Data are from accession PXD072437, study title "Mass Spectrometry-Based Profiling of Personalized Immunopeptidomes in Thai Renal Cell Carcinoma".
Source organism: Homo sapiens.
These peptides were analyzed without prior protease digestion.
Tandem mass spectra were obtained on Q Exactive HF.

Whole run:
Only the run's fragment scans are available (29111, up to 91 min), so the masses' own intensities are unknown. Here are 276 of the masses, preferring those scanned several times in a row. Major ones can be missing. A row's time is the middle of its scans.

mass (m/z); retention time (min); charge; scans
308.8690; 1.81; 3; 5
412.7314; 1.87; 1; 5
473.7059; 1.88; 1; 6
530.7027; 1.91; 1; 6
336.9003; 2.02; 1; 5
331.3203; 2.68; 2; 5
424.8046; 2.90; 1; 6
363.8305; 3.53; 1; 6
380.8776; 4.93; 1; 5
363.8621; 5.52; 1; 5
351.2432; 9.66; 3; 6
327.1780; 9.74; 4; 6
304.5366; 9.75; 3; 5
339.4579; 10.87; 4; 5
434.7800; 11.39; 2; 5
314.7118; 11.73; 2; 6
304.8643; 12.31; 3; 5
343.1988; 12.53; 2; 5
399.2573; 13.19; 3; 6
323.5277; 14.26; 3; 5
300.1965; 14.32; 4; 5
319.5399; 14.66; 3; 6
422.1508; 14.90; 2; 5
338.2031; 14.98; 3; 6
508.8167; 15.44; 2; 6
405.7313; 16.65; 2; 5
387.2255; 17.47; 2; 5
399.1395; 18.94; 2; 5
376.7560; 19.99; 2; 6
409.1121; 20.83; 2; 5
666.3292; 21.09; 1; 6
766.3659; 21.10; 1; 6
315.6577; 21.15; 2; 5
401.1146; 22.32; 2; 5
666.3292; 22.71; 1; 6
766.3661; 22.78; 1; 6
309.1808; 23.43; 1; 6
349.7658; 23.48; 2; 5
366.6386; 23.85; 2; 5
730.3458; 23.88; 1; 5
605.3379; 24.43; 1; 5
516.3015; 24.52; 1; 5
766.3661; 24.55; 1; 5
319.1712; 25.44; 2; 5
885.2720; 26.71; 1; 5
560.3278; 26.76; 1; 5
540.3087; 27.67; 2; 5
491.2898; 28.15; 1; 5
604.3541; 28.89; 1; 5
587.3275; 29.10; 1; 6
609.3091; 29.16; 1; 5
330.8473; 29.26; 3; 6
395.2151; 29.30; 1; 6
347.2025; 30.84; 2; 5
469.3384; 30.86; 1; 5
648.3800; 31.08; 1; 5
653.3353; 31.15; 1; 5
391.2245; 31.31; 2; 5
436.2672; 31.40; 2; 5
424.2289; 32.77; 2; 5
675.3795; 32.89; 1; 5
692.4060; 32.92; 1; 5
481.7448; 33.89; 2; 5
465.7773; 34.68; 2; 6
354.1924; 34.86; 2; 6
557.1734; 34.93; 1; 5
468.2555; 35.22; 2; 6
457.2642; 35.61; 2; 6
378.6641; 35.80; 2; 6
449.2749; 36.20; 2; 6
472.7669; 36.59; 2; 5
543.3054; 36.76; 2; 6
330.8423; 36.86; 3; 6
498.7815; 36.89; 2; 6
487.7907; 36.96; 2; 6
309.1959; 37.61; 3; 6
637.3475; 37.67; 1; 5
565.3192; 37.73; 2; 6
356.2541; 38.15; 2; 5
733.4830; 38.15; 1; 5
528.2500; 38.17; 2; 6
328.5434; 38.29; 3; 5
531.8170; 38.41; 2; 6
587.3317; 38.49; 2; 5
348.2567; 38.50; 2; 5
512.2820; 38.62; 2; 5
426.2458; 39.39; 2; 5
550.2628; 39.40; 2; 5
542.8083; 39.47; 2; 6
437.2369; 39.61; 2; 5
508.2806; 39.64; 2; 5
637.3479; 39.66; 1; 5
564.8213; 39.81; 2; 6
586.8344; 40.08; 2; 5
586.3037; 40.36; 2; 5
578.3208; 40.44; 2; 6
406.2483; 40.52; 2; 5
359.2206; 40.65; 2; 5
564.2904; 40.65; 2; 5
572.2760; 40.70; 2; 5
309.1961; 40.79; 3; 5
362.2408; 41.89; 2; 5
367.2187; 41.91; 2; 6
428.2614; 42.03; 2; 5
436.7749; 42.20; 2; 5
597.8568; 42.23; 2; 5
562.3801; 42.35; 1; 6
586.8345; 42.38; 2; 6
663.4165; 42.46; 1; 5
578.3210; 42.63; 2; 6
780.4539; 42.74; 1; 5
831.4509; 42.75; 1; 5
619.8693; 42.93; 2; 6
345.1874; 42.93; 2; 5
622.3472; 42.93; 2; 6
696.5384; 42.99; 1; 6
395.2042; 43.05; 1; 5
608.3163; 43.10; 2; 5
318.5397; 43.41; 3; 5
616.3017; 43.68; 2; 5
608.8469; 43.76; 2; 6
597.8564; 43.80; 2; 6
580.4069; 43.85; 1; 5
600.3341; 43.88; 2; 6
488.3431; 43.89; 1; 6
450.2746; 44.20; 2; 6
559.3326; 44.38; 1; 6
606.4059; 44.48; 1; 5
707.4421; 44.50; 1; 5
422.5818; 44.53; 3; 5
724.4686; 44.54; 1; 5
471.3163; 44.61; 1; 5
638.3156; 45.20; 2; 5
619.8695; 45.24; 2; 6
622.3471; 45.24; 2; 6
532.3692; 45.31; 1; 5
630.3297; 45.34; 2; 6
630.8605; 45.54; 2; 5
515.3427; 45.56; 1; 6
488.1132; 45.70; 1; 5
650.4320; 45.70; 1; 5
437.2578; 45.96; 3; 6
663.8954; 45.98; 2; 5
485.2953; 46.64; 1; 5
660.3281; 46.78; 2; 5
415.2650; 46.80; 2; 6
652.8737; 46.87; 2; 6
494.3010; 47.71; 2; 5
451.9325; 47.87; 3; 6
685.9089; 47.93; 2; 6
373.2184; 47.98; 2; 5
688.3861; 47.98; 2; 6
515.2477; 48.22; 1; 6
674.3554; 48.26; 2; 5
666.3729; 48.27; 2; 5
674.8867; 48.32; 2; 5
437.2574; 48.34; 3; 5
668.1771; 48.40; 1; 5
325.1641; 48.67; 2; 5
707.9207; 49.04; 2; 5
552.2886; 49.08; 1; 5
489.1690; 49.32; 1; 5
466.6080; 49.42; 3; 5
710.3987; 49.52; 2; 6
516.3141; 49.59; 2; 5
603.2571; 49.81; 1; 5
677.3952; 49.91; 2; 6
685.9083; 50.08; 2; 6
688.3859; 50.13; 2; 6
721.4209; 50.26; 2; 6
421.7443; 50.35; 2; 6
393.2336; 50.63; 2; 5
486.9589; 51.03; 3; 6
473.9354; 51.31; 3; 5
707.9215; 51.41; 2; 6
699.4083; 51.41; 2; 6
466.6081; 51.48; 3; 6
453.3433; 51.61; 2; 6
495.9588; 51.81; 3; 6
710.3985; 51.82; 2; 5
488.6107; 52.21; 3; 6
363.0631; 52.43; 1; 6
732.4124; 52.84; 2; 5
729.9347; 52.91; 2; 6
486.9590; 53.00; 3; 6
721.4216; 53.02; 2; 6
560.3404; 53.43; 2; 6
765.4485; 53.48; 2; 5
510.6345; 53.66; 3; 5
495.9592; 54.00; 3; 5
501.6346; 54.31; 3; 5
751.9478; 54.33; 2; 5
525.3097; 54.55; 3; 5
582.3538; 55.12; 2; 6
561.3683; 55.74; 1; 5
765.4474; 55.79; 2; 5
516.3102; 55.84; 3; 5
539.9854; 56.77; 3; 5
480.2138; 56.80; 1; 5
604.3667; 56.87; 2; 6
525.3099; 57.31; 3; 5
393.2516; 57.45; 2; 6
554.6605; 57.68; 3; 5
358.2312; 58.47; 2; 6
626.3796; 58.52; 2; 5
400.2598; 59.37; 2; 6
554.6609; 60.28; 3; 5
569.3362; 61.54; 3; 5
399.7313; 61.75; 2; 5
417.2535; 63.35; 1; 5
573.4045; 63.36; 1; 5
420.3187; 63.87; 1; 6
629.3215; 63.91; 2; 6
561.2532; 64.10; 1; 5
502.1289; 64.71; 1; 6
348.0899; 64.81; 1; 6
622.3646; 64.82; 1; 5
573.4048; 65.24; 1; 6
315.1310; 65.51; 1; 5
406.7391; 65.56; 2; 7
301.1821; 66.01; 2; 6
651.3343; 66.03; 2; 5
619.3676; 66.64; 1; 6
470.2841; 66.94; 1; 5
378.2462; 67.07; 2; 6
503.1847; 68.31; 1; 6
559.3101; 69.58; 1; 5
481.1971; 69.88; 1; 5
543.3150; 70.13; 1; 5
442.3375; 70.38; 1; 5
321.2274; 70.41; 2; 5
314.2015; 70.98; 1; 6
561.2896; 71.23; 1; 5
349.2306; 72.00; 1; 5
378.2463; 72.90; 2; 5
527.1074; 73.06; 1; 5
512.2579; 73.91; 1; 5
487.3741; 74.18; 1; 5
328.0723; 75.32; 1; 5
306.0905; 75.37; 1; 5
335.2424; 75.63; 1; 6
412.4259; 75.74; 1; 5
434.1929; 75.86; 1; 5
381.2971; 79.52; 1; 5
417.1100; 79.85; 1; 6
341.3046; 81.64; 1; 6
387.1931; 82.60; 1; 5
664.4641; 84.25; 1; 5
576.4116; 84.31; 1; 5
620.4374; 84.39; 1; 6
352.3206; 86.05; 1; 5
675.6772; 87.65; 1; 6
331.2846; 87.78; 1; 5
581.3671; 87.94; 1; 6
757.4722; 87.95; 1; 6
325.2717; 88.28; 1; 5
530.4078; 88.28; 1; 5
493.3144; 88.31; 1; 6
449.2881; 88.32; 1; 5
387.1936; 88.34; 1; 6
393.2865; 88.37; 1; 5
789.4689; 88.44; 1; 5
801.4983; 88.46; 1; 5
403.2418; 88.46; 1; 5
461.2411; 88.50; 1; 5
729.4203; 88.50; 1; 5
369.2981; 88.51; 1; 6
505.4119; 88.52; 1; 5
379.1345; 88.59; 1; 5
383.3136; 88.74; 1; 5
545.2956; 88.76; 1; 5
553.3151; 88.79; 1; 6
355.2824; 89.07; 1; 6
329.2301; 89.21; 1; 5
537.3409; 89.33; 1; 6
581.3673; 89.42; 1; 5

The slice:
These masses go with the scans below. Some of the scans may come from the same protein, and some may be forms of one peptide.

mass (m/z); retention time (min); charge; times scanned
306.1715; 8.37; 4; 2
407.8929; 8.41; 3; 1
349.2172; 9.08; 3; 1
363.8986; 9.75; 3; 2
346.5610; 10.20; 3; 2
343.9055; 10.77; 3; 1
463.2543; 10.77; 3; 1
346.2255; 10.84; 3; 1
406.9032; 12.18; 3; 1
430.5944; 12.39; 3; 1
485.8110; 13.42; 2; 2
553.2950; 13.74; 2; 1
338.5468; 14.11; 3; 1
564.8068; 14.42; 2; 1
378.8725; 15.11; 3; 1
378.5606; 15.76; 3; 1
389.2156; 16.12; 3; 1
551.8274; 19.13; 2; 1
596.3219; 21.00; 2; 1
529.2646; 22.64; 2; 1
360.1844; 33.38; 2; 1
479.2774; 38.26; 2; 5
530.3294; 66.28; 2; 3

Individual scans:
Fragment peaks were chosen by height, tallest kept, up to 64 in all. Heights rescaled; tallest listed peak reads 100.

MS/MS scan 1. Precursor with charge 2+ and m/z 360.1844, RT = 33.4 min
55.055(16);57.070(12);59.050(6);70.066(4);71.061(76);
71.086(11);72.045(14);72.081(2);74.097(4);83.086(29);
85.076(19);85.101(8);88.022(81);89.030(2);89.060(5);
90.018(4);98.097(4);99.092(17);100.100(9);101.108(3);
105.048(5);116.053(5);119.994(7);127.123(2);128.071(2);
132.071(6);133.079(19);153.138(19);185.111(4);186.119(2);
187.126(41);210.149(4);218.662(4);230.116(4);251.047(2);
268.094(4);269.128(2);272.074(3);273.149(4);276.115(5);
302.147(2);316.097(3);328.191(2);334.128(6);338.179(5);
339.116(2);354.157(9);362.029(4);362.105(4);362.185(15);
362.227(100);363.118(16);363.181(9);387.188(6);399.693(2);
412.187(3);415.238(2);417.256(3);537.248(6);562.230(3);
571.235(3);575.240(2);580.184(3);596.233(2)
Marked peaks: none
Possible identities: no peptide assigned

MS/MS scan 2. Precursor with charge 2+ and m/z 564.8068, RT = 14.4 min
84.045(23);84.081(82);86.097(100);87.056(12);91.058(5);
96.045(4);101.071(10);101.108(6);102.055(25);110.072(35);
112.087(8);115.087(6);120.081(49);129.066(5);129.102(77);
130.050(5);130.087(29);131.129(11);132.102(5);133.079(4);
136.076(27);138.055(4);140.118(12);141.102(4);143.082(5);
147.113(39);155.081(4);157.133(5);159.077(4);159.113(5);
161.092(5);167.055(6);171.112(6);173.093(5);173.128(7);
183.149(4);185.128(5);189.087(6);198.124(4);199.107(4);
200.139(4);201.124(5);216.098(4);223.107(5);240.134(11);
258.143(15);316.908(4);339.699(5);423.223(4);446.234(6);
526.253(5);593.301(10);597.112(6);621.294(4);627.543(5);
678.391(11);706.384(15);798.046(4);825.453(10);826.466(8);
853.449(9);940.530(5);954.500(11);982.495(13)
Marked peaks: y1 at 147.113, y3 at 423.223, y7 at 940.530, b2 at 189.087, b4 at 446.234, b5 at 593.301, b6 at 706.384, b7 at 853.449, b8 at 982.495, y1-H2O at 129.102, y1-NH3 at 130.087, y2-H2O at 258.143, a2 at 161.092, a6 at 678.391, a7 at 825.453, a8 at 954.500, E-H2O immonium at 84.045, K-NH3 immonium at 84.081, L/I immonium at 86.097, K immonium at 101.108, E immonium at 102.055, R-NH3 immonium at 112.087, F immonium at 120.081, a7 13C at 826.466
Possible identities:
  STTRFIFEK: very strong

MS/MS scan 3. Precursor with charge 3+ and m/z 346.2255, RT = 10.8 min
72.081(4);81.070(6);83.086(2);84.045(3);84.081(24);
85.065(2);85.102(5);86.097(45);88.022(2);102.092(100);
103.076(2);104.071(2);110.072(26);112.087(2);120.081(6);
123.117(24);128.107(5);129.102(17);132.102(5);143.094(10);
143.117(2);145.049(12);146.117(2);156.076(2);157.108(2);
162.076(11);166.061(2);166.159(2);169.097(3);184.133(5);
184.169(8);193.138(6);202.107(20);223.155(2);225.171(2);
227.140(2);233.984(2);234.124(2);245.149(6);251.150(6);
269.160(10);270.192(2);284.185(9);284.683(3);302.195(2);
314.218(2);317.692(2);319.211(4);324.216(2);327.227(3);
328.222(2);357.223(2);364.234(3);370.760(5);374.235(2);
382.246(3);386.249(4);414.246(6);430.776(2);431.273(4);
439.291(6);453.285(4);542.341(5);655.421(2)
Marked peaks: y1 at 132.102, y2 at 269.160, y3 at 382.246, b2 at 270.192, b3 at 357.223, b4 at 414.246, b5 at 542.341, b6 at 655.421, b6 2+ at 328.222, b8 2+ at 453.285, y2-H2O at 251.150, y3-H2O at 364.234, b6-H2O 2+ at 319.211, a4 at 386.249, K-NH3 immonium at 84.081, L/I immonium at 86.097, H immonium at 110.072, R-NH3 immonium at 112.087
Possible identities:
  RLSGKILHI: very strong

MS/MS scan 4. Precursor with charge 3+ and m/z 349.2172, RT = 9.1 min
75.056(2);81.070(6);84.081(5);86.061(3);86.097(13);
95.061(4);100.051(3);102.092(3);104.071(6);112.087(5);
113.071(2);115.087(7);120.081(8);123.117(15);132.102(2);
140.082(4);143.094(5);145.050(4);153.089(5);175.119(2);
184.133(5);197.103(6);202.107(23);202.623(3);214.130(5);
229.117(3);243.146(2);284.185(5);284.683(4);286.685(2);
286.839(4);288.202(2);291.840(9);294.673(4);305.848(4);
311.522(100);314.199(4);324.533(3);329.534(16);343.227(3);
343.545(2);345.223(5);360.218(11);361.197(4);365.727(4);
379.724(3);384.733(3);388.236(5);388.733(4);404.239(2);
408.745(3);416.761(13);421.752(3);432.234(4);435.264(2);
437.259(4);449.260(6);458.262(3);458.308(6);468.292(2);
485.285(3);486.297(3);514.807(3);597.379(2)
Marked peaks: y1 at 132.102, y2 at 288.202, y4 at 458.308, y6 2+ at 343.227, y7 2+ at 416.761, b2 at 214.130, b3 at 361.197, b4 at 432.234, b5 2+ at 294.673, b7 2+ at 379.724, y5-NH3 at 597.379, y8-NH3 2+ at 486.297, b2-NH3 at 197.103, b8-NH3 2+ at 449.260, a4 at 404.239, prec-NH3 3+ at 343.545, L/I immonium at 86.097, R-NH3 immonium at 112.087, F immonium at 120.081
Possible identities:
  GRFARGLRL: very strong

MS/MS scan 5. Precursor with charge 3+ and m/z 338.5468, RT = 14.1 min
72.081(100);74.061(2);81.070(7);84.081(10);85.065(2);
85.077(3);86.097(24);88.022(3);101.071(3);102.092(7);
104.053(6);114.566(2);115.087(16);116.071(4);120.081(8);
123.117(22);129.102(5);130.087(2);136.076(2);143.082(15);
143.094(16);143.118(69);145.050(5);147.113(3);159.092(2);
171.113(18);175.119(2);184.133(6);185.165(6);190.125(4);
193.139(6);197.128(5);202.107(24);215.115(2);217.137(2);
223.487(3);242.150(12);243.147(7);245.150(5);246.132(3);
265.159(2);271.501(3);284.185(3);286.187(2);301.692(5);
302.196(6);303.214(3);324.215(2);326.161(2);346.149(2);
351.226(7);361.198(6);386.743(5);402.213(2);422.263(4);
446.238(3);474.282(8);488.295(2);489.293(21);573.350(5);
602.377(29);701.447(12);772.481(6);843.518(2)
Marked peaks: y1 at 147.113, y1 2+ at 74.061, y2 at 303.214, y3 at 489.293, y3 2+ at 245.150, y4 at 602.377, y4 2+ at 301.692, y5 at 701.447, y5 2+ at 351.226, y6 at 772.481, y6 2+ at 386.743, y7 at 843.518, y7 2+ at 422.263, b2 at 171.113, b3 at 242.150, y1-H2O at 129.102, y1-NH3 at 130.087, y2-NH3 at 286.187, a2 at 143.118, AA-CO internal at 115.087, AA internal at 143.082, V immonium at 72.081, K-NH3 immonium at 84.081, L/I immonium at 86.097, W immonium at 159.092
Possible identities:
  AVAAVLWRK: very strong

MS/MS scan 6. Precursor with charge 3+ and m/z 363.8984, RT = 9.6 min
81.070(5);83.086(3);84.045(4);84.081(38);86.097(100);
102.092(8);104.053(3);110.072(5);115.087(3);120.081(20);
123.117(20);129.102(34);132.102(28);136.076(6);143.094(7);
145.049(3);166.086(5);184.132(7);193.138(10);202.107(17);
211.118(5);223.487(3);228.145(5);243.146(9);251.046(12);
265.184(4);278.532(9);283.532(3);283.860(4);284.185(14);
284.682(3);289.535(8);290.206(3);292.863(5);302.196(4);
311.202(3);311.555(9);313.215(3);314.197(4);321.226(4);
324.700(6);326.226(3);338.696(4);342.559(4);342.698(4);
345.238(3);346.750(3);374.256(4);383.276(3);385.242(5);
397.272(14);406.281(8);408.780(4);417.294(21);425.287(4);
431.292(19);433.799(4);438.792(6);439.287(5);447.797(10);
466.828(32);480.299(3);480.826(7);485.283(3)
Marked peaks: y1 at 132.102, b2 at 228.145, b2-NH3 at 211.118, b5-H2O 2+ at 290.206, b6-H2O 2+ at 346.750, K-NH3 immonium at 84.081, L/I immonium at 86.097, M immonium at 104.053
Possible identities:
  ARLKKLM[+15.9949]TI: strong

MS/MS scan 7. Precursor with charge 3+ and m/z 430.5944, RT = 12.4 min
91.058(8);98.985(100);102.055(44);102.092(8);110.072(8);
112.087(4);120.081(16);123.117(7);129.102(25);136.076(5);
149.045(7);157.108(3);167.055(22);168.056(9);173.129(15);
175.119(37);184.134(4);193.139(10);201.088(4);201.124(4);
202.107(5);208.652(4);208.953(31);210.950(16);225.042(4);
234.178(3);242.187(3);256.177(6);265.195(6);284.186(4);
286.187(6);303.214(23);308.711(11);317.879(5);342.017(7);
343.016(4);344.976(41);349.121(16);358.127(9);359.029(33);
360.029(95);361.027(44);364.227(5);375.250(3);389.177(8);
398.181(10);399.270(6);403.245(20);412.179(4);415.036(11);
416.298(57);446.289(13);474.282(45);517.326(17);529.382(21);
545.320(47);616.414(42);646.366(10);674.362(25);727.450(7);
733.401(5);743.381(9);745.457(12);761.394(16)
Marked peaks: y1 at 175.119, y2 at 303.214, y3 at 416.298, y3 2+ at 208.652, y4 at 529.382, y4 2+ at 265.195, y5 at 616.414, y5 2+ at 308.711, y6 at 745.457, b2 at 256.177, b3 at 403.245, b4 at 474.282, b5 at 545.320, b6 at 674.362, b7 at 761.394, y1-H2O at 157.108, y2-NH3 at 286.187, y3-NH3 at 399.270, y6-H2O at 727.450, y6-H2O 2+ at 364.227, b2-NH3 2+ at 120.081, b7-H2O at 743.381, a3 at 375.250, a4 at 446.289, a5 at 517.326, a6 at 646.366, a7 at 733.401, E immonium at 102.055, R-NH3 immonium at 112.087
Possible identities:
  RVFAAESIIKR: very strong

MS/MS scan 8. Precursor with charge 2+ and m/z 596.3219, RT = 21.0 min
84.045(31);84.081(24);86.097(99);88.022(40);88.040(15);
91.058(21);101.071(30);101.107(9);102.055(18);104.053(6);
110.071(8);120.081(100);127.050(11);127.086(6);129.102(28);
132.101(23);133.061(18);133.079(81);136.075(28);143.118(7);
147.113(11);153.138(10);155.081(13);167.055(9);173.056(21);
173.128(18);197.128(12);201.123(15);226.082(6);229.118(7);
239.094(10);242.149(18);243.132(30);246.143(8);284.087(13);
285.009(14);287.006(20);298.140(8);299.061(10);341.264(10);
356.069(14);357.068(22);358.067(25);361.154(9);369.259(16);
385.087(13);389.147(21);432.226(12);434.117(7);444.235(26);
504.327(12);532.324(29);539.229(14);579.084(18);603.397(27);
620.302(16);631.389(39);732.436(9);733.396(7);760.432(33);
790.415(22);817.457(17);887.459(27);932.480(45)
Marked peaks: y1 at 132.101, b3 at 369.259, b4 at 532.324, b5 at 631.389, b6 at 760.432, b7 at 817.457, b8 at 932.480, y2-H2O at 242.149, y2-NH3 at 243.132, a3 at 341.264, a4 at 504.327, a5 at 603.397, a6 at 732.436, E-H2O immonium at 84.045, L/I immonium at 86.097, D immonium at 88.040, Q immonium at 101.071, E immonium at 102.055, Y immonium at 136.075
Possible identities:
  RLVYVEGDQL: very strong

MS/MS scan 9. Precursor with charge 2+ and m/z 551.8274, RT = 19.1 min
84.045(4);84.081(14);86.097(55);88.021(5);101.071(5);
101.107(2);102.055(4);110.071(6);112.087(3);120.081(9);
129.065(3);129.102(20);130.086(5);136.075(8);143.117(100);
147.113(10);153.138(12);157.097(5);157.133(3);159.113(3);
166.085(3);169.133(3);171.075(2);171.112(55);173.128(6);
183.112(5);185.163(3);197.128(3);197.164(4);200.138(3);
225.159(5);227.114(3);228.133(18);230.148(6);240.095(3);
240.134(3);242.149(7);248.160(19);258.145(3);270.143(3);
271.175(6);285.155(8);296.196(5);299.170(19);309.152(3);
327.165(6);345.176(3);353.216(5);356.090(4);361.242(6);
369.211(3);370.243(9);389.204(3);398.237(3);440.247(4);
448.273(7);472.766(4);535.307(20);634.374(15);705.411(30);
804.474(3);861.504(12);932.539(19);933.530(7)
Marked peaks: y1 at 147.113, y2 at 248.160, y3 at 361.242, y4 at 448.273, y5 at 535.307, y6 at 634.374, y7 at 705.411, y8 at 804.474, y9 at 861.504, y10 at 932.539, b2 at 171.112, b3 at 242.149, b4 at 299.170, b5 at 398.237, y1-H2O at 129.102, y1-NH3 at 130.086, y2-H2O at 230.148, a2 at 143.117, a4 at 271.175, a5 at 370.243, AG-CO internal at 101.071, AG internal at 129.065, GV internal at 157.097, AGV internal at 228.133, AVS-H2O internal at 240.134, AVS internal at 258.145, AVSS internal at 345.176, SSIT internal at 389.204, K-NH3 immonium at 84.081, L/I immonium at 86.097, K immonium at 101.107, y10 13C at 933.530
Possible identities:
  GIAGVAVSSITK: very strong

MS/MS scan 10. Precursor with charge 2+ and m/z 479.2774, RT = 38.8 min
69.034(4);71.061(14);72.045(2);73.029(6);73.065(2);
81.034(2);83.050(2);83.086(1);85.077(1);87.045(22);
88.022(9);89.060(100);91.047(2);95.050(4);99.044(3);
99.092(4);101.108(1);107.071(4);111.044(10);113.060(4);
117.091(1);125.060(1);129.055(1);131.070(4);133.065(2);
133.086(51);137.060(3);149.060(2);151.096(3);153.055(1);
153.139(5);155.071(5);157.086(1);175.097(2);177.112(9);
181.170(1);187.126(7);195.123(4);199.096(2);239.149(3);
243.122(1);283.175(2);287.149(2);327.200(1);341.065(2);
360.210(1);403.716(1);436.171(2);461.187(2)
Marked peaks: none
Possible identities: not identified

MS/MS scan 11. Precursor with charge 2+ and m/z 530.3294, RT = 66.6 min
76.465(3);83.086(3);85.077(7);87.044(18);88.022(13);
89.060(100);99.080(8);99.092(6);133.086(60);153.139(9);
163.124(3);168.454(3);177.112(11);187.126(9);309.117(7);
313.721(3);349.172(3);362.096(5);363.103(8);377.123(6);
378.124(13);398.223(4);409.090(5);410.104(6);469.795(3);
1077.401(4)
Marked peaks: none
Possible identities: none found

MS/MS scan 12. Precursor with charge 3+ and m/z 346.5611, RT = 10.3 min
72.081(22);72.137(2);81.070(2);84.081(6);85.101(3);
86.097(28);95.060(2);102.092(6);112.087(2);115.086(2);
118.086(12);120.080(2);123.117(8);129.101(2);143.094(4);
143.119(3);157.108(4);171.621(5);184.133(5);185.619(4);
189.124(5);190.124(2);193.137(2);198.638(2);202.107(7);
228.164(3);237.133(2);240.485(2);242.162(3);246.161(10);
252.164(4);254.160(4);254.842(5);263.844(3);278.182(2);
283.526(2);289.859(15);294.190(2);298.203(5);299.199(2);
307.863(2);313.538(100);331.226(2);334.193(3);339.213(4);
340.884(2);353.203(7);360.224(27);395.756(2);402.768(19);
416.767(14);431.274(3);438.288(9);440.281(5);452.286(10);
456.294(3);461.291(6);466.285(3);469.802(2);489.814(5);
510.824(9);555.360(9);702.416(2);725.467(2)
Marked peaks: y1 at 118.086, y2 at 189.124, y5 at 555.360, y5 2+ at 278.182, y7 at 725.467, b2 2+ at 157.108, b3 2+ at 185.619, b4 2+ at 242.162, b3-NH3 at 353.203, b4-NH3 at 466.285, b6-NH3 2+ at 360.224, b7-NH3 2+ at 416.767, b8-NH3 2+ at 452.286, prec-NH3 3+ at 340.884, PRLA internal at 438.288, V immonium at 72.081, L/I immonium at 86.097, R-NH3 immonium at 112.087
Possible identities:
  RRGLPRLAV: very strong

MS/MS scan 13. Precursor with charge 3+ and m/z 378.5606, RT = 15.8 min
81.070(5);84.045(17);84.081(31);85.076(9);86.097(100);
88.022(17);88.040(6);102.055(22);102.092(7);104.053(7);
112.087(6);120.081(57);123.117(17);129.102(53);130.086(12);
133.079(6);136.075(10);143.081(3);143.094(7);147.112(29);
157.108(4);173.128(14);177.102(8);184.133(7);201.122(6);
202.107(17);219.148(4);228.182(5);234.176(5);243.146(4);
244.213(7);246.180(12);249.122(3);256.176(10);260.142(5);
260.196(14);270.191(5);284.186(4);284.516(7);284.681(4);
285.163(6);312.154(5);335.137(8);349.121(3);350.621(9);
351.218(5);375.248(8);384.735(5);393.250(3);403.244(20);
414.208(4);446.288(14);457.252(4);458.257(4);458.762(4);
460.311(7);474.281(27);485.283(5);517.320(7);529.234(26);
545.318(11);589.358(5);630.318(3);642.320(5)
Relative to scan 7, this peptide measures about 156.10 Da lighter. Shared peaks include that scan's b2, b3, b4 and b5. Shifted by that mass: that scan's y2 to 147.112 (y1 here), y3 to 260.196 (y2 here), y5 to 460.311 (y4 here), y6 to 589.358 (y5 here).
Marked peaks: y1 at 147.112, y2 at 260.196, y4 at 460.311, y5 at 589.358, b2 at 256.176, b3 at 403.244, b4 at 474.281, b5 at 545.318, y1-H2O at 129.102, y1-NH3 at 130.086, b2-NH3 2+ at 120.081, b4-NH3 at 457.252, b9-H2O 2+ at 485.283, a2 at 228.182, a3 at 375.248, a4 at 446.288, a5 at 517.320, AA internal at 143.081, SI-CO internal at 173.128, SI internal at 201.122, E-H2O immonium at 84.045, K-NH3 immonium at 84.081, L/I immonium at 86.097, E immonium at 102.055, R-NH3 immonium at 112.087
Possible identities:
  RVFAAESIIK: very strong

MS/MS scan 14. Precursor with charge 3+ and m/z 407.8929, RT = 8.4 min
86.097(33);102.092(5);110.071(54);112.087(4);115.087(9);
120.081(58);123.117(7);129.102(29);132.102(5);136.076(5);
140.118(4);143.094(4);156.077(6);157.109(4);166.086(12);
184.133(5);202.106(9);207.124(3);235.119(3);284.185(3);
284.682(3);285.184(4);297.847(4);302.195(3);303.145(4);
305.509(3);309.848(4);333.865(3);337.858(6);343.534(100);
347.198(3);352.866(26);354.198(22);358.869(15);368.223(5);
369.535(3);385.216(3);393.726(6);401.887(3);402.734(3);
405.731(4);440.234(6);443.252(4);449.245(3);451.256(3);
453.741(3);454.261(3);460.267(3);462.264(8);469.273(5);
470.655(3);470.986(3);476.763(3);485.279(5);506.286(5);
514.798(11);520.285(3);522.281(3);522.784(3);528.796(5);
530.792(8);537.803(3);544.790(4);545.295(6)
Marked peaks: y1 at 166.086, y2 at 303.145, b2 2+ at 157.109, b5 2+ at 368.223, b8 2+ at 528.796, b3-NH3 at 443.252, b6-H2O 2+ at 402.734, b7-H2O 2+ at 451.256, b8-NH3 2+ at 520.285, prec-H2O 3+ at 401.887, H immonium at 110.071, R-NH3 immonium at 112.087, F immonium at 120.081
Possible identities:
  RRFFKSPHF: very strong

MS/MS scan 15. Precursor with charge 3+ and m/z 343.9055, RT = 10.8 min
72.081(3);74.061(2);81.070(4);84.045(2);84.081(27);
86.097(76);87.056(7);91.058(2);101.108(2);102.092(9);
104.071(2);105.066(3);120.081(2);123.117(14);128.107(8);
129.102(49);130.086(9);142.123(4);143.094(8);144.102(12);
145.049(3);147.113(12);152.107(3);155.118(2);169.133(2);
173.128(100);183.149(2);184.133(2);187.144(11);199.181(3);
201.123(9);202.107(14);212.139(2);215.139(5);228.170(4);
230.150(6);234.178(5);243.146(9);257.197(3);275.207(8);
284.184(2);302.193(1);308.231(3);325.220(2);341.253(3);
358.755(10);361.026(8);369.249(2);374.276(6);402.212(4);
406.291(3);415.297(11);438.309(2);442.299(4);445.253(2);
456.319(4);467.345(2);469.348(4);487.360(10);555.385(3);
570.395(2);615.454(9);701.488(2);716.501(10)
Marked peaks: y1 at 147.113, y1 2+ at 74.061, y2 at 275.207, y3 at 374.276, y4 at 487.360, y5 at 615.454, y5 2+ at 308.231, y6 at 716.501, y6 2+ at 358.755, y7 2+ at 415.297, b2 at 201.123, b8 2+ at 442.299, y1-H2O at 129.102, y1-NH3 at 130.086, y2-H2O at 257.197, y4-H2O at 469.348, y7-H2O 2+ at 406.291, b7-H2O 2+ at 369.249, a2 at 173.128, LT-CO internal at 187.144, TK-H2O internal at 212.139, LT internal at 215.139, VK internal at 228.170, TK internal at 230.150, KLV internal at 341.253, ILTK internal at 456.319, V immonium at 72.081, K-NH3 immonium at 84.081, L/I immonium at 86.097, K immonium at 101.108
Possible identities:
  SILTKLVKK: very strong

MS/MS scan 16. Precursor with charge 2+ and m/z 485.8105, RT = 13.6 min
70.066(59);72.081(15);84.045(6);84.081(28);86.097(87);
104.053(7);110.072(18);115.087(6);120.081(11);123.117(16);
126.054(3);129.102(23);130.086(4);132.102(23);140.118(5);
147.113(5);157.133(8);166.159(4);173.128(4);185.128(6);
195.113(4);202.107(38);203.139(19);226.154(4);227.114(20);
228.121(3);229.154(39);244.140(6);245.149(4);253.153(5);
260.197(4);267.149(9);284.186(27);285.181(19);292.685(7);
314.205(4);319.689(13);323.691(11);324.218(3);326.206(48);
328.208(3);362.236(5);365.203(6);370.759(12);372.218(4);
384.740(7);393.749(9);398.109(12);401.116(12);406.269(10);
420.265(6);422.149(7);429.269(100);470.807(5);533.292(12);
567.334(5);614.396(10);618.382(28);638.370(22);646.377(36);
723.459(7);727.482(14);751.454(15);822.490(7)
Marked peaks: none
Possible identities: unknown

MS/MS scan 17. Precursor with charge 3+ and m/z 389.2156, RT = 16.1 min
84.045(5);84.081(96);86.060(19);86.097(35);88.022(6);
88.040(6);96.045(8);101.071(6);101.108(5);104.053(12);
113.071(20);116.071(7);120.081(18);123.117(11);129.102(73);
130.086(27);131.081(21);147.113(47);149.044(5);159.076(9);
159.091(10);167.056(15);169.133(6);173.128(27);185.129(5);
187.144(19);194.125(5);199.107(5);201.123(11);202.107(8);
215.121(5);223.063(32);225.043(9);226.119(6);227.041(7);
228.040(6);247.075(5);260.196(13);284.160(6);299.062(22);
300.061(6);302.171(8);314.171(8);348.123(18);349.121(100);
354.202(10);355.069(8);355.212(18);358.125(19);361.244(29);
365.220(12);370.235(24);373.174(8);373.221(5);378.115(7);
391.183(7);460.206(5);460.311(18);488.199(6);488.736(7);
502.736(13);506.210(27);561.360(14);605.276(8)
Marked peaks: y1 at 147.113, y2 at 260.196, y3 at 361.244, y4 at 460.311, y5 at 561.360, b3 at 391.183, b4 at 506.210, b5 at 605.276, y1-H2O at 129.102, y1-NH3 at 130.086, b3-H2O at 373.174, b4-H2O at 488.199, a1 at 101.108, TVT-H2O internal at 284.160, TVT internal at 302.171, MMD internal at 378.115, K-NH3 immonium at 84.081, L/I immonium at 86.097, D immonium at 88.040, M immonium at 104.053
Possible identities:
  KMMDVTVTIK: very strong

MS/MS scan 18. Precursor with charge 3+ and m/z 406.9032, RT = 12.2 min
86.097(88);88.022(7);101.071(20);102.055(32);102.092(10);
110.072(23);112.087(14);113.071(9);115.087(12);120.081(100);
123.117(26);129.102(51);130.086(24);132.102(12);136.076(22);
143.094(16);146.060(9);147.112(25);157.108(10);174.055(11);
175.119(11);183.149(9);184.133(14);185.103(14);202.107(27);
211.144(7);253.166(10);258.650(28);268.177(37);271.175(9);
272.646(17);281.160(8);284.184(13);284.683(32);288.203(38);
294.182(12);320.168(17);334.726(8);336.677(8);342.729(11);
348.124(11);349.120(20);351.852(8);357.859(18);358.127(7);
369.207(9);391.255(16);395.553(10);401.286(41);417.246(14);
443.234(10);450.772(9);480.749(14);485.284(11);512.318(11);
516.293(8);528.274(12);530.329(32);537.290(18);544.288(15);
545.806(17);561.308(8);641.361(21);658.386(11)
Marked peaks: y1 at 132.102, y2 at 288.203, y3 at 401.286, y4 at 530.329, y5 at 658.386, y8 2+ at 545.806, b4 at 561.308, b4 2+ at 281.160, y2-NH3 at 271.175, y4-H2O at 512.318, y5-NH3 at 641.361, y8-NH3 2+ at 537.290, b2-NH3 at 268.177, b4-NH3 2+ at 272.646, b5-NH3 2+ at 336.677, L/I immonium at 86.097, Q immonium at 101.071, E immonium at 102.055, R-NH3 immonium at 112.087, F immonium at 120.081
Possible identities:
  KRFEQELRL: very strong

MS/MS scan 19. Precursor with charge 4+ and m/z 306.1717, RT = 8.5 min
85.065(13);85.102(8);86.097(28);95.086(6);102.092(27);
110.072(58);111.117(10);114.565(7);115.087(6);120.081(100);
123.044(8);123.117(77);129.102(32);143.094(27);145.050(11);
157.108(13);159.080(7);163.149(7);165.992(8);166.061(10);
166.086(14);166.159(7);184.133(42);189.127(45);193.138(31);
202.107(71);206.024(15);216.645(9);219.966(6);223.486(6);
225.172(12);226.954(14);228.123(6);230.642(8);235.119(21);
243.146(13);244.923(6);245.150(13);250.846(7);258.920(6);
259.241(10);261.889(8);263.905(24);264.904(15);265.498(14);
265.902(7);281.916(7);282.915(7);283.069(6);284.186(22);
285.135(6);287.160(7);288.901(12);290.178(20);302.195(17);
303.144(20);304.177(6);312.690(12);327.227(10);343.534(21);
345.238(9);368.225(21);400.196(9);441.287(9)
The same neutral mass as scan 14, at another charge and at about the same time. Recurring here: that scan's b2 2+, b5 2+, y1 and y2.
Marked peaks: y1 at 166.086, y2 at 303.144, y3 at 400.196, y7 4+ at 228.123, b2 2+ at 157.108, b3 2+ at 230.642, b4 2+ at 304.177, b5 2+ at 368.225, y2-H2O at 285.135, H immonium at 110.072, F immonium at 120.081
Possible identities:
  RRFFKSPHF: very strong

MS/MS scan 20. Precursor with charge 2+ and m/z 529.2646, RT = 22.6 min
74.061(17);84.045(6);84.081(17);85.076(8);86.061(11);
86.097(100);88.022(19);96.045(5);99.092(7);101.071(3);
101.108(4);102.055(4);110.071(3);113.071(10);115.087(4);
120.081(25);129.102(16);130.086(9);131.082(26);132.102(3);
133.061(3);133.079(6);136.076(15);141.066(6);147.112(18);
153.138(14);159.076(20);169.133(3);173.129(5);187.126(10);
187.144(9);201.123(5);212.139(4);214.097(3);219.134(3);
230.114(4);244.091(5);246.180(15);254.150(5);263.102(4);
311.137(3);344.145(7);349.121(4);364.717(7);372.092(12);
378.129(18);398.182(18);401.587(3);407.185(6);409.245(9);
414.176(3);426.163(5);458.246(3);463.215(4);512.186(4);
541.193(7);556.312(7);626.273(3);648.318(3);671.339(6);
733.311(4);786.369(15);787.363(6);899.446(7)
Marked peaks: y1 at 147.112, y2 at 246.180, y3 at 409.245, y4 at 556.312, y5 at 671.339, y6 at 786.369, y7 at 899.446, b2 at 159.076, y1-H2O at 129.102, y1-NH3 at 130.086, b2-H2O at 141.066, b3-H2O at 254.150, a2 at 131.082, DF internal at 263.102, FY internal at 311.137, LDD internal at 344.145, DDF internal at 378.129, DFY internal at 426.163, DDFY internal at 541.193, T immonium at 74.061, K-NH3 immonium at 84.081, L/I immonium at 86.097, K immonium at 101.108, F immonium at 120.081, Y immonium at 136.076, y6 13C at 787.363
Possible identities:
  GTLDDFYVK: very strong

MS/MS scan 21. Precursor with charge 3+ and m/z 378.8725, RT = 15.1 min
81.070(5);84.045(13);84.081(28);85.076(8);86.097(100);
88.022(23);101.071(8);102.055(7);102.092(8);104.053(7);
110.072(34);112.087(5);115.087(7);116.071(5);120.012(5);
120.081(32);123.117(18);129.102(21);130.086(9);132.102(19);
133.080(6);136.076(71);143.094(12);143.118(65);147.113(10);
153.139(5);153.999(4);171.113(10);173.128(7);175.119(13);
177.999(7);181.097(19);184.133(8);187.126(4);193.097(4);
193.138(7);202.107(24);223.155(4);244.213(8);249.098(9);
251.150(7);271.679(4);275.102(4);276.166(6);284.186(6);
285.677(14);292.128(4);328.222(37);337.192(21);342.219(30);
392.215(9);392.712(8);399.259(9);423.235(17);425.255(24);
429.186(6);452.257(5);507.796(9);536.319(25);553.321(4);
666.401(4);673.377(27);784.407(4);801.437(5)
Marked peaks: y1 at 175.119, y2 at 276.166, y3 at 423.235, y4 at 536.319, y5 at 673.377, y5 2+ at 337.192, y6 at 801.437, b2 at 171.113, y6-NH3 at 784.407, y6-H2O 2+ at 392.215, y6-NH3 2+ at 392.712, a2 at 143.118, HL-CO internal at 223.155, HL internal at 251.150, YQ internal at 292.128, YQH internal at 429.186, Q-NH3 immonium at 84.045, L/I immonium at 86.097, Q immonium at 101.071, H immonium at 110.072, R-NH3 immonium at 112.087, F immonium at 120.081, Y immonium at 136.076
Possible identities:
  AVYQHLFTR: very strong

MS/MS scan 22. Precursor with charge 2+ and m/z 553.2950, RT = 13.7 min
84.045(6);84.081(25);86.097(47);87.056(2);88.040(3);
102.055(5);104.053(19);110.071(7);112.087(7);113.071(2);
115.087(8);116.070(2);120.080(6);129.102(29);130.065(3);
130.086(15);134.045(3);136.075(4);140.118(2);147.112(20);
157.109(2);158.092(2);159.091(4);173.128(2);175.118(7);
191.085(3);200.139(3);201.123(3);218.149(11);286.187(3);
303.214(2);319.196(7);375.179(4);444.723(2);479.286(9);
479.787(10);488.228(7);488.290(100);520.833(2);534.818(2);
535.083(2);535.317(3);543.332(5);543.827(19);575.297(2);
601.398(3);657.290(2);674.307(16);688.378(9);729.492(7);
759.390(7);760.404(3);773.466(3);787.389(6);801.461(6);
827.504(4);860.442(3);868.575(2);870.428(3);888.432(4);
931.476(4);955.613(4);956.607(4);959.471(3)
Marked peaks: y1 at 147.112, y2 at 218.149, y3 at 319.196, b4 at 488.228, b5 at 674.307, b6 at 787.389, b7 at 888.432, b7 2+ at 444.723, b8 at 959.471, y1-H2O at 129.102, y1-NH3 at 130.086, y2-H2O at 200.139, y2-NH3 at 201.123, y8-H2O at 931.476, b7-H2O at 870.428, a6 at 759.390, a7 at 860.442, E-H2O immonium at 84.045, K-NH3 immonium at 84.081, L/I immonium at 86.097, E immonium at 102.055, M immonium at 104.053, R-NH3 immonium at 112.087, W immonium at 159.091, a6 13C at 760.404
Possible identities:
  RAMEWITAK: very strong

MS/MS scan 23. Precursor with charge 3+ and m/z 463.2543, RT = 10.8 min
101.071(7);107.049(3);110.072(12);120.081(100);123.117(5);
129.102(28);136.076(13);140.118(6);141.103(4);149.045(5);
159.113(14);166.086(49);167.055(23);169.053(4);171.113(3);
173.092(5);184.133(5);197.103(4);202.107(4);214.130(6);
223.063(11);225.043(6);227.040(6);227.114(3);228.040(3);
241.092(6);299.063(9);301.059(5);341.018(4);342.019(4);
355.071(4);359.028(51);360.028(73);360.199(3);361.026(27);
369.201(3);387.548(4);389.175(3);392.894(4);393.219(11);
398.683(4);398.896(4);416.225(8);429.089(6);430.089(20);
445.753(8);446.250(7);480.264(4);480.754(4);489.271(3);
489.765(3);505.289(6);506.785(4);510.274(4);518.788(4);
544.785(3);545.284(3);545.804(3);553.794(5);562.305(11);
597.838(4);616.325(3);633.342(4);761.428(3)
Marked peaks: y1 at 166.086, b2 at 214.130, b4 at 505.289, b5 at 633.342, b8 2+ at 518.788, b9 2+ at 562.305, y6-H2O 2+ at 369.201, b2-NH3 at 197.103, b5-NH3 at 616.325, b7-H2O 2+ at 445.753, b7-NH3 2+ at 446.250, b8-NH3 2+ at 510.274, b9-NH3 2+ at 553.794, Q immonium at 101.071, F immonium at 120.081, Y immonium at 136.076
Possible identities:
  GRYKQKFQSVF: very strong

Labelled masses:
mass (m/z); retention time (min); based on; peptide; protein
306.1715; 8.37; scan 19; RRFFKSPHF; DENND6B
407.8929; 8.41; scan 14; RRFFKSPHF; DENND6B
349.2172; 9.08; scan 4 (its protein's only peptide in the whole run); GRFARGLRL; PLD1 (rests on one peptide)
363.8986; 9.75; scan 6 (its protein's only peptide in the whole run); ARLKKLM[+15.9949]TI; SRP54 (rests on one peptide)
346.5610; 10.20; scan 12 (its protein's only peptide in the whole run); RRGLPRLAV; ISG20 (rests on one peptide)
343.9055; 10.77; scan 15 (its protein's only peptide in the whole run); SILTKLVKK; USP24 (rests on one peptide)
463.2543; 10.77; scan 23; GRYKQKFQSVF; C1QC
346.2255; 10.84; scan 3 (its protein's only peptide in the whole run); RLSGKILHI; MTOR (rests on one peptide)
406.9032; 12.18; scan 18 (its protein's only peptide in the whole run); KRFEQELRL; LAMA5 (rests on one peptide)
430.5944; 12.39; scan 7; RVFAAESIIKR; CBX6
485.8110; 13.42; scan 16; unlabelled; -
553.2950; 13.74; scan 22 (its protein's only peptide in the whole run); RAMEWITAK; PFKP (rests on one peptide)
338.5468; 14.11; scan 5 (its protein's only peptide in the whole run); AVAAVLWRK; HLA-G (rests on one peptide)
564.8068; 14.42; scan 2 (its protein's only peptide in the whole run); STTRFIFEK; ANKLE2 (rests on one peptide)
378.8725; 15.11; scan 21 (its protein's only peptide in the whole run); AVYQHLFTR; AP5Z1 (rests on one peptide)
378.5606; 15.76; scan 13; RVFAAESIIK; CBX6
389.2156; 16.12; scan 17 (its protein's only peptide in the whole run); KMMDVTVTIK; NOMO1 (or a close relative) (rests on one peptide)
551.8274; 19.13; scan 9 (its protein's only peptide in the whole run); GIAGVAVSSITK; HELZ2 (rests on one peptide)
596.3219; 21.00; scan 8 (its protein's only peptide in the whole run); RLVYVEGDQL; RASL11A (rests on one peptide)
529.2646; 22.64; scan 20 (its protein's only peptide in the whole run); GTLDDFYVK; PAMR1 (rests on one peptide)
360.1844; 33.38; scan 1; unlabelled; -
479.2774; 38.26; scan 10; unlabelled; -
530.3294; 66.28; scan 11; unlabelled; -

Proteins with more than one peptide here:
- Scans 7 and 13: 2 peptides of Chromobox protein homolog 6 (CBX6, O95503). These scans cover residues 9-19 of its 412 residues.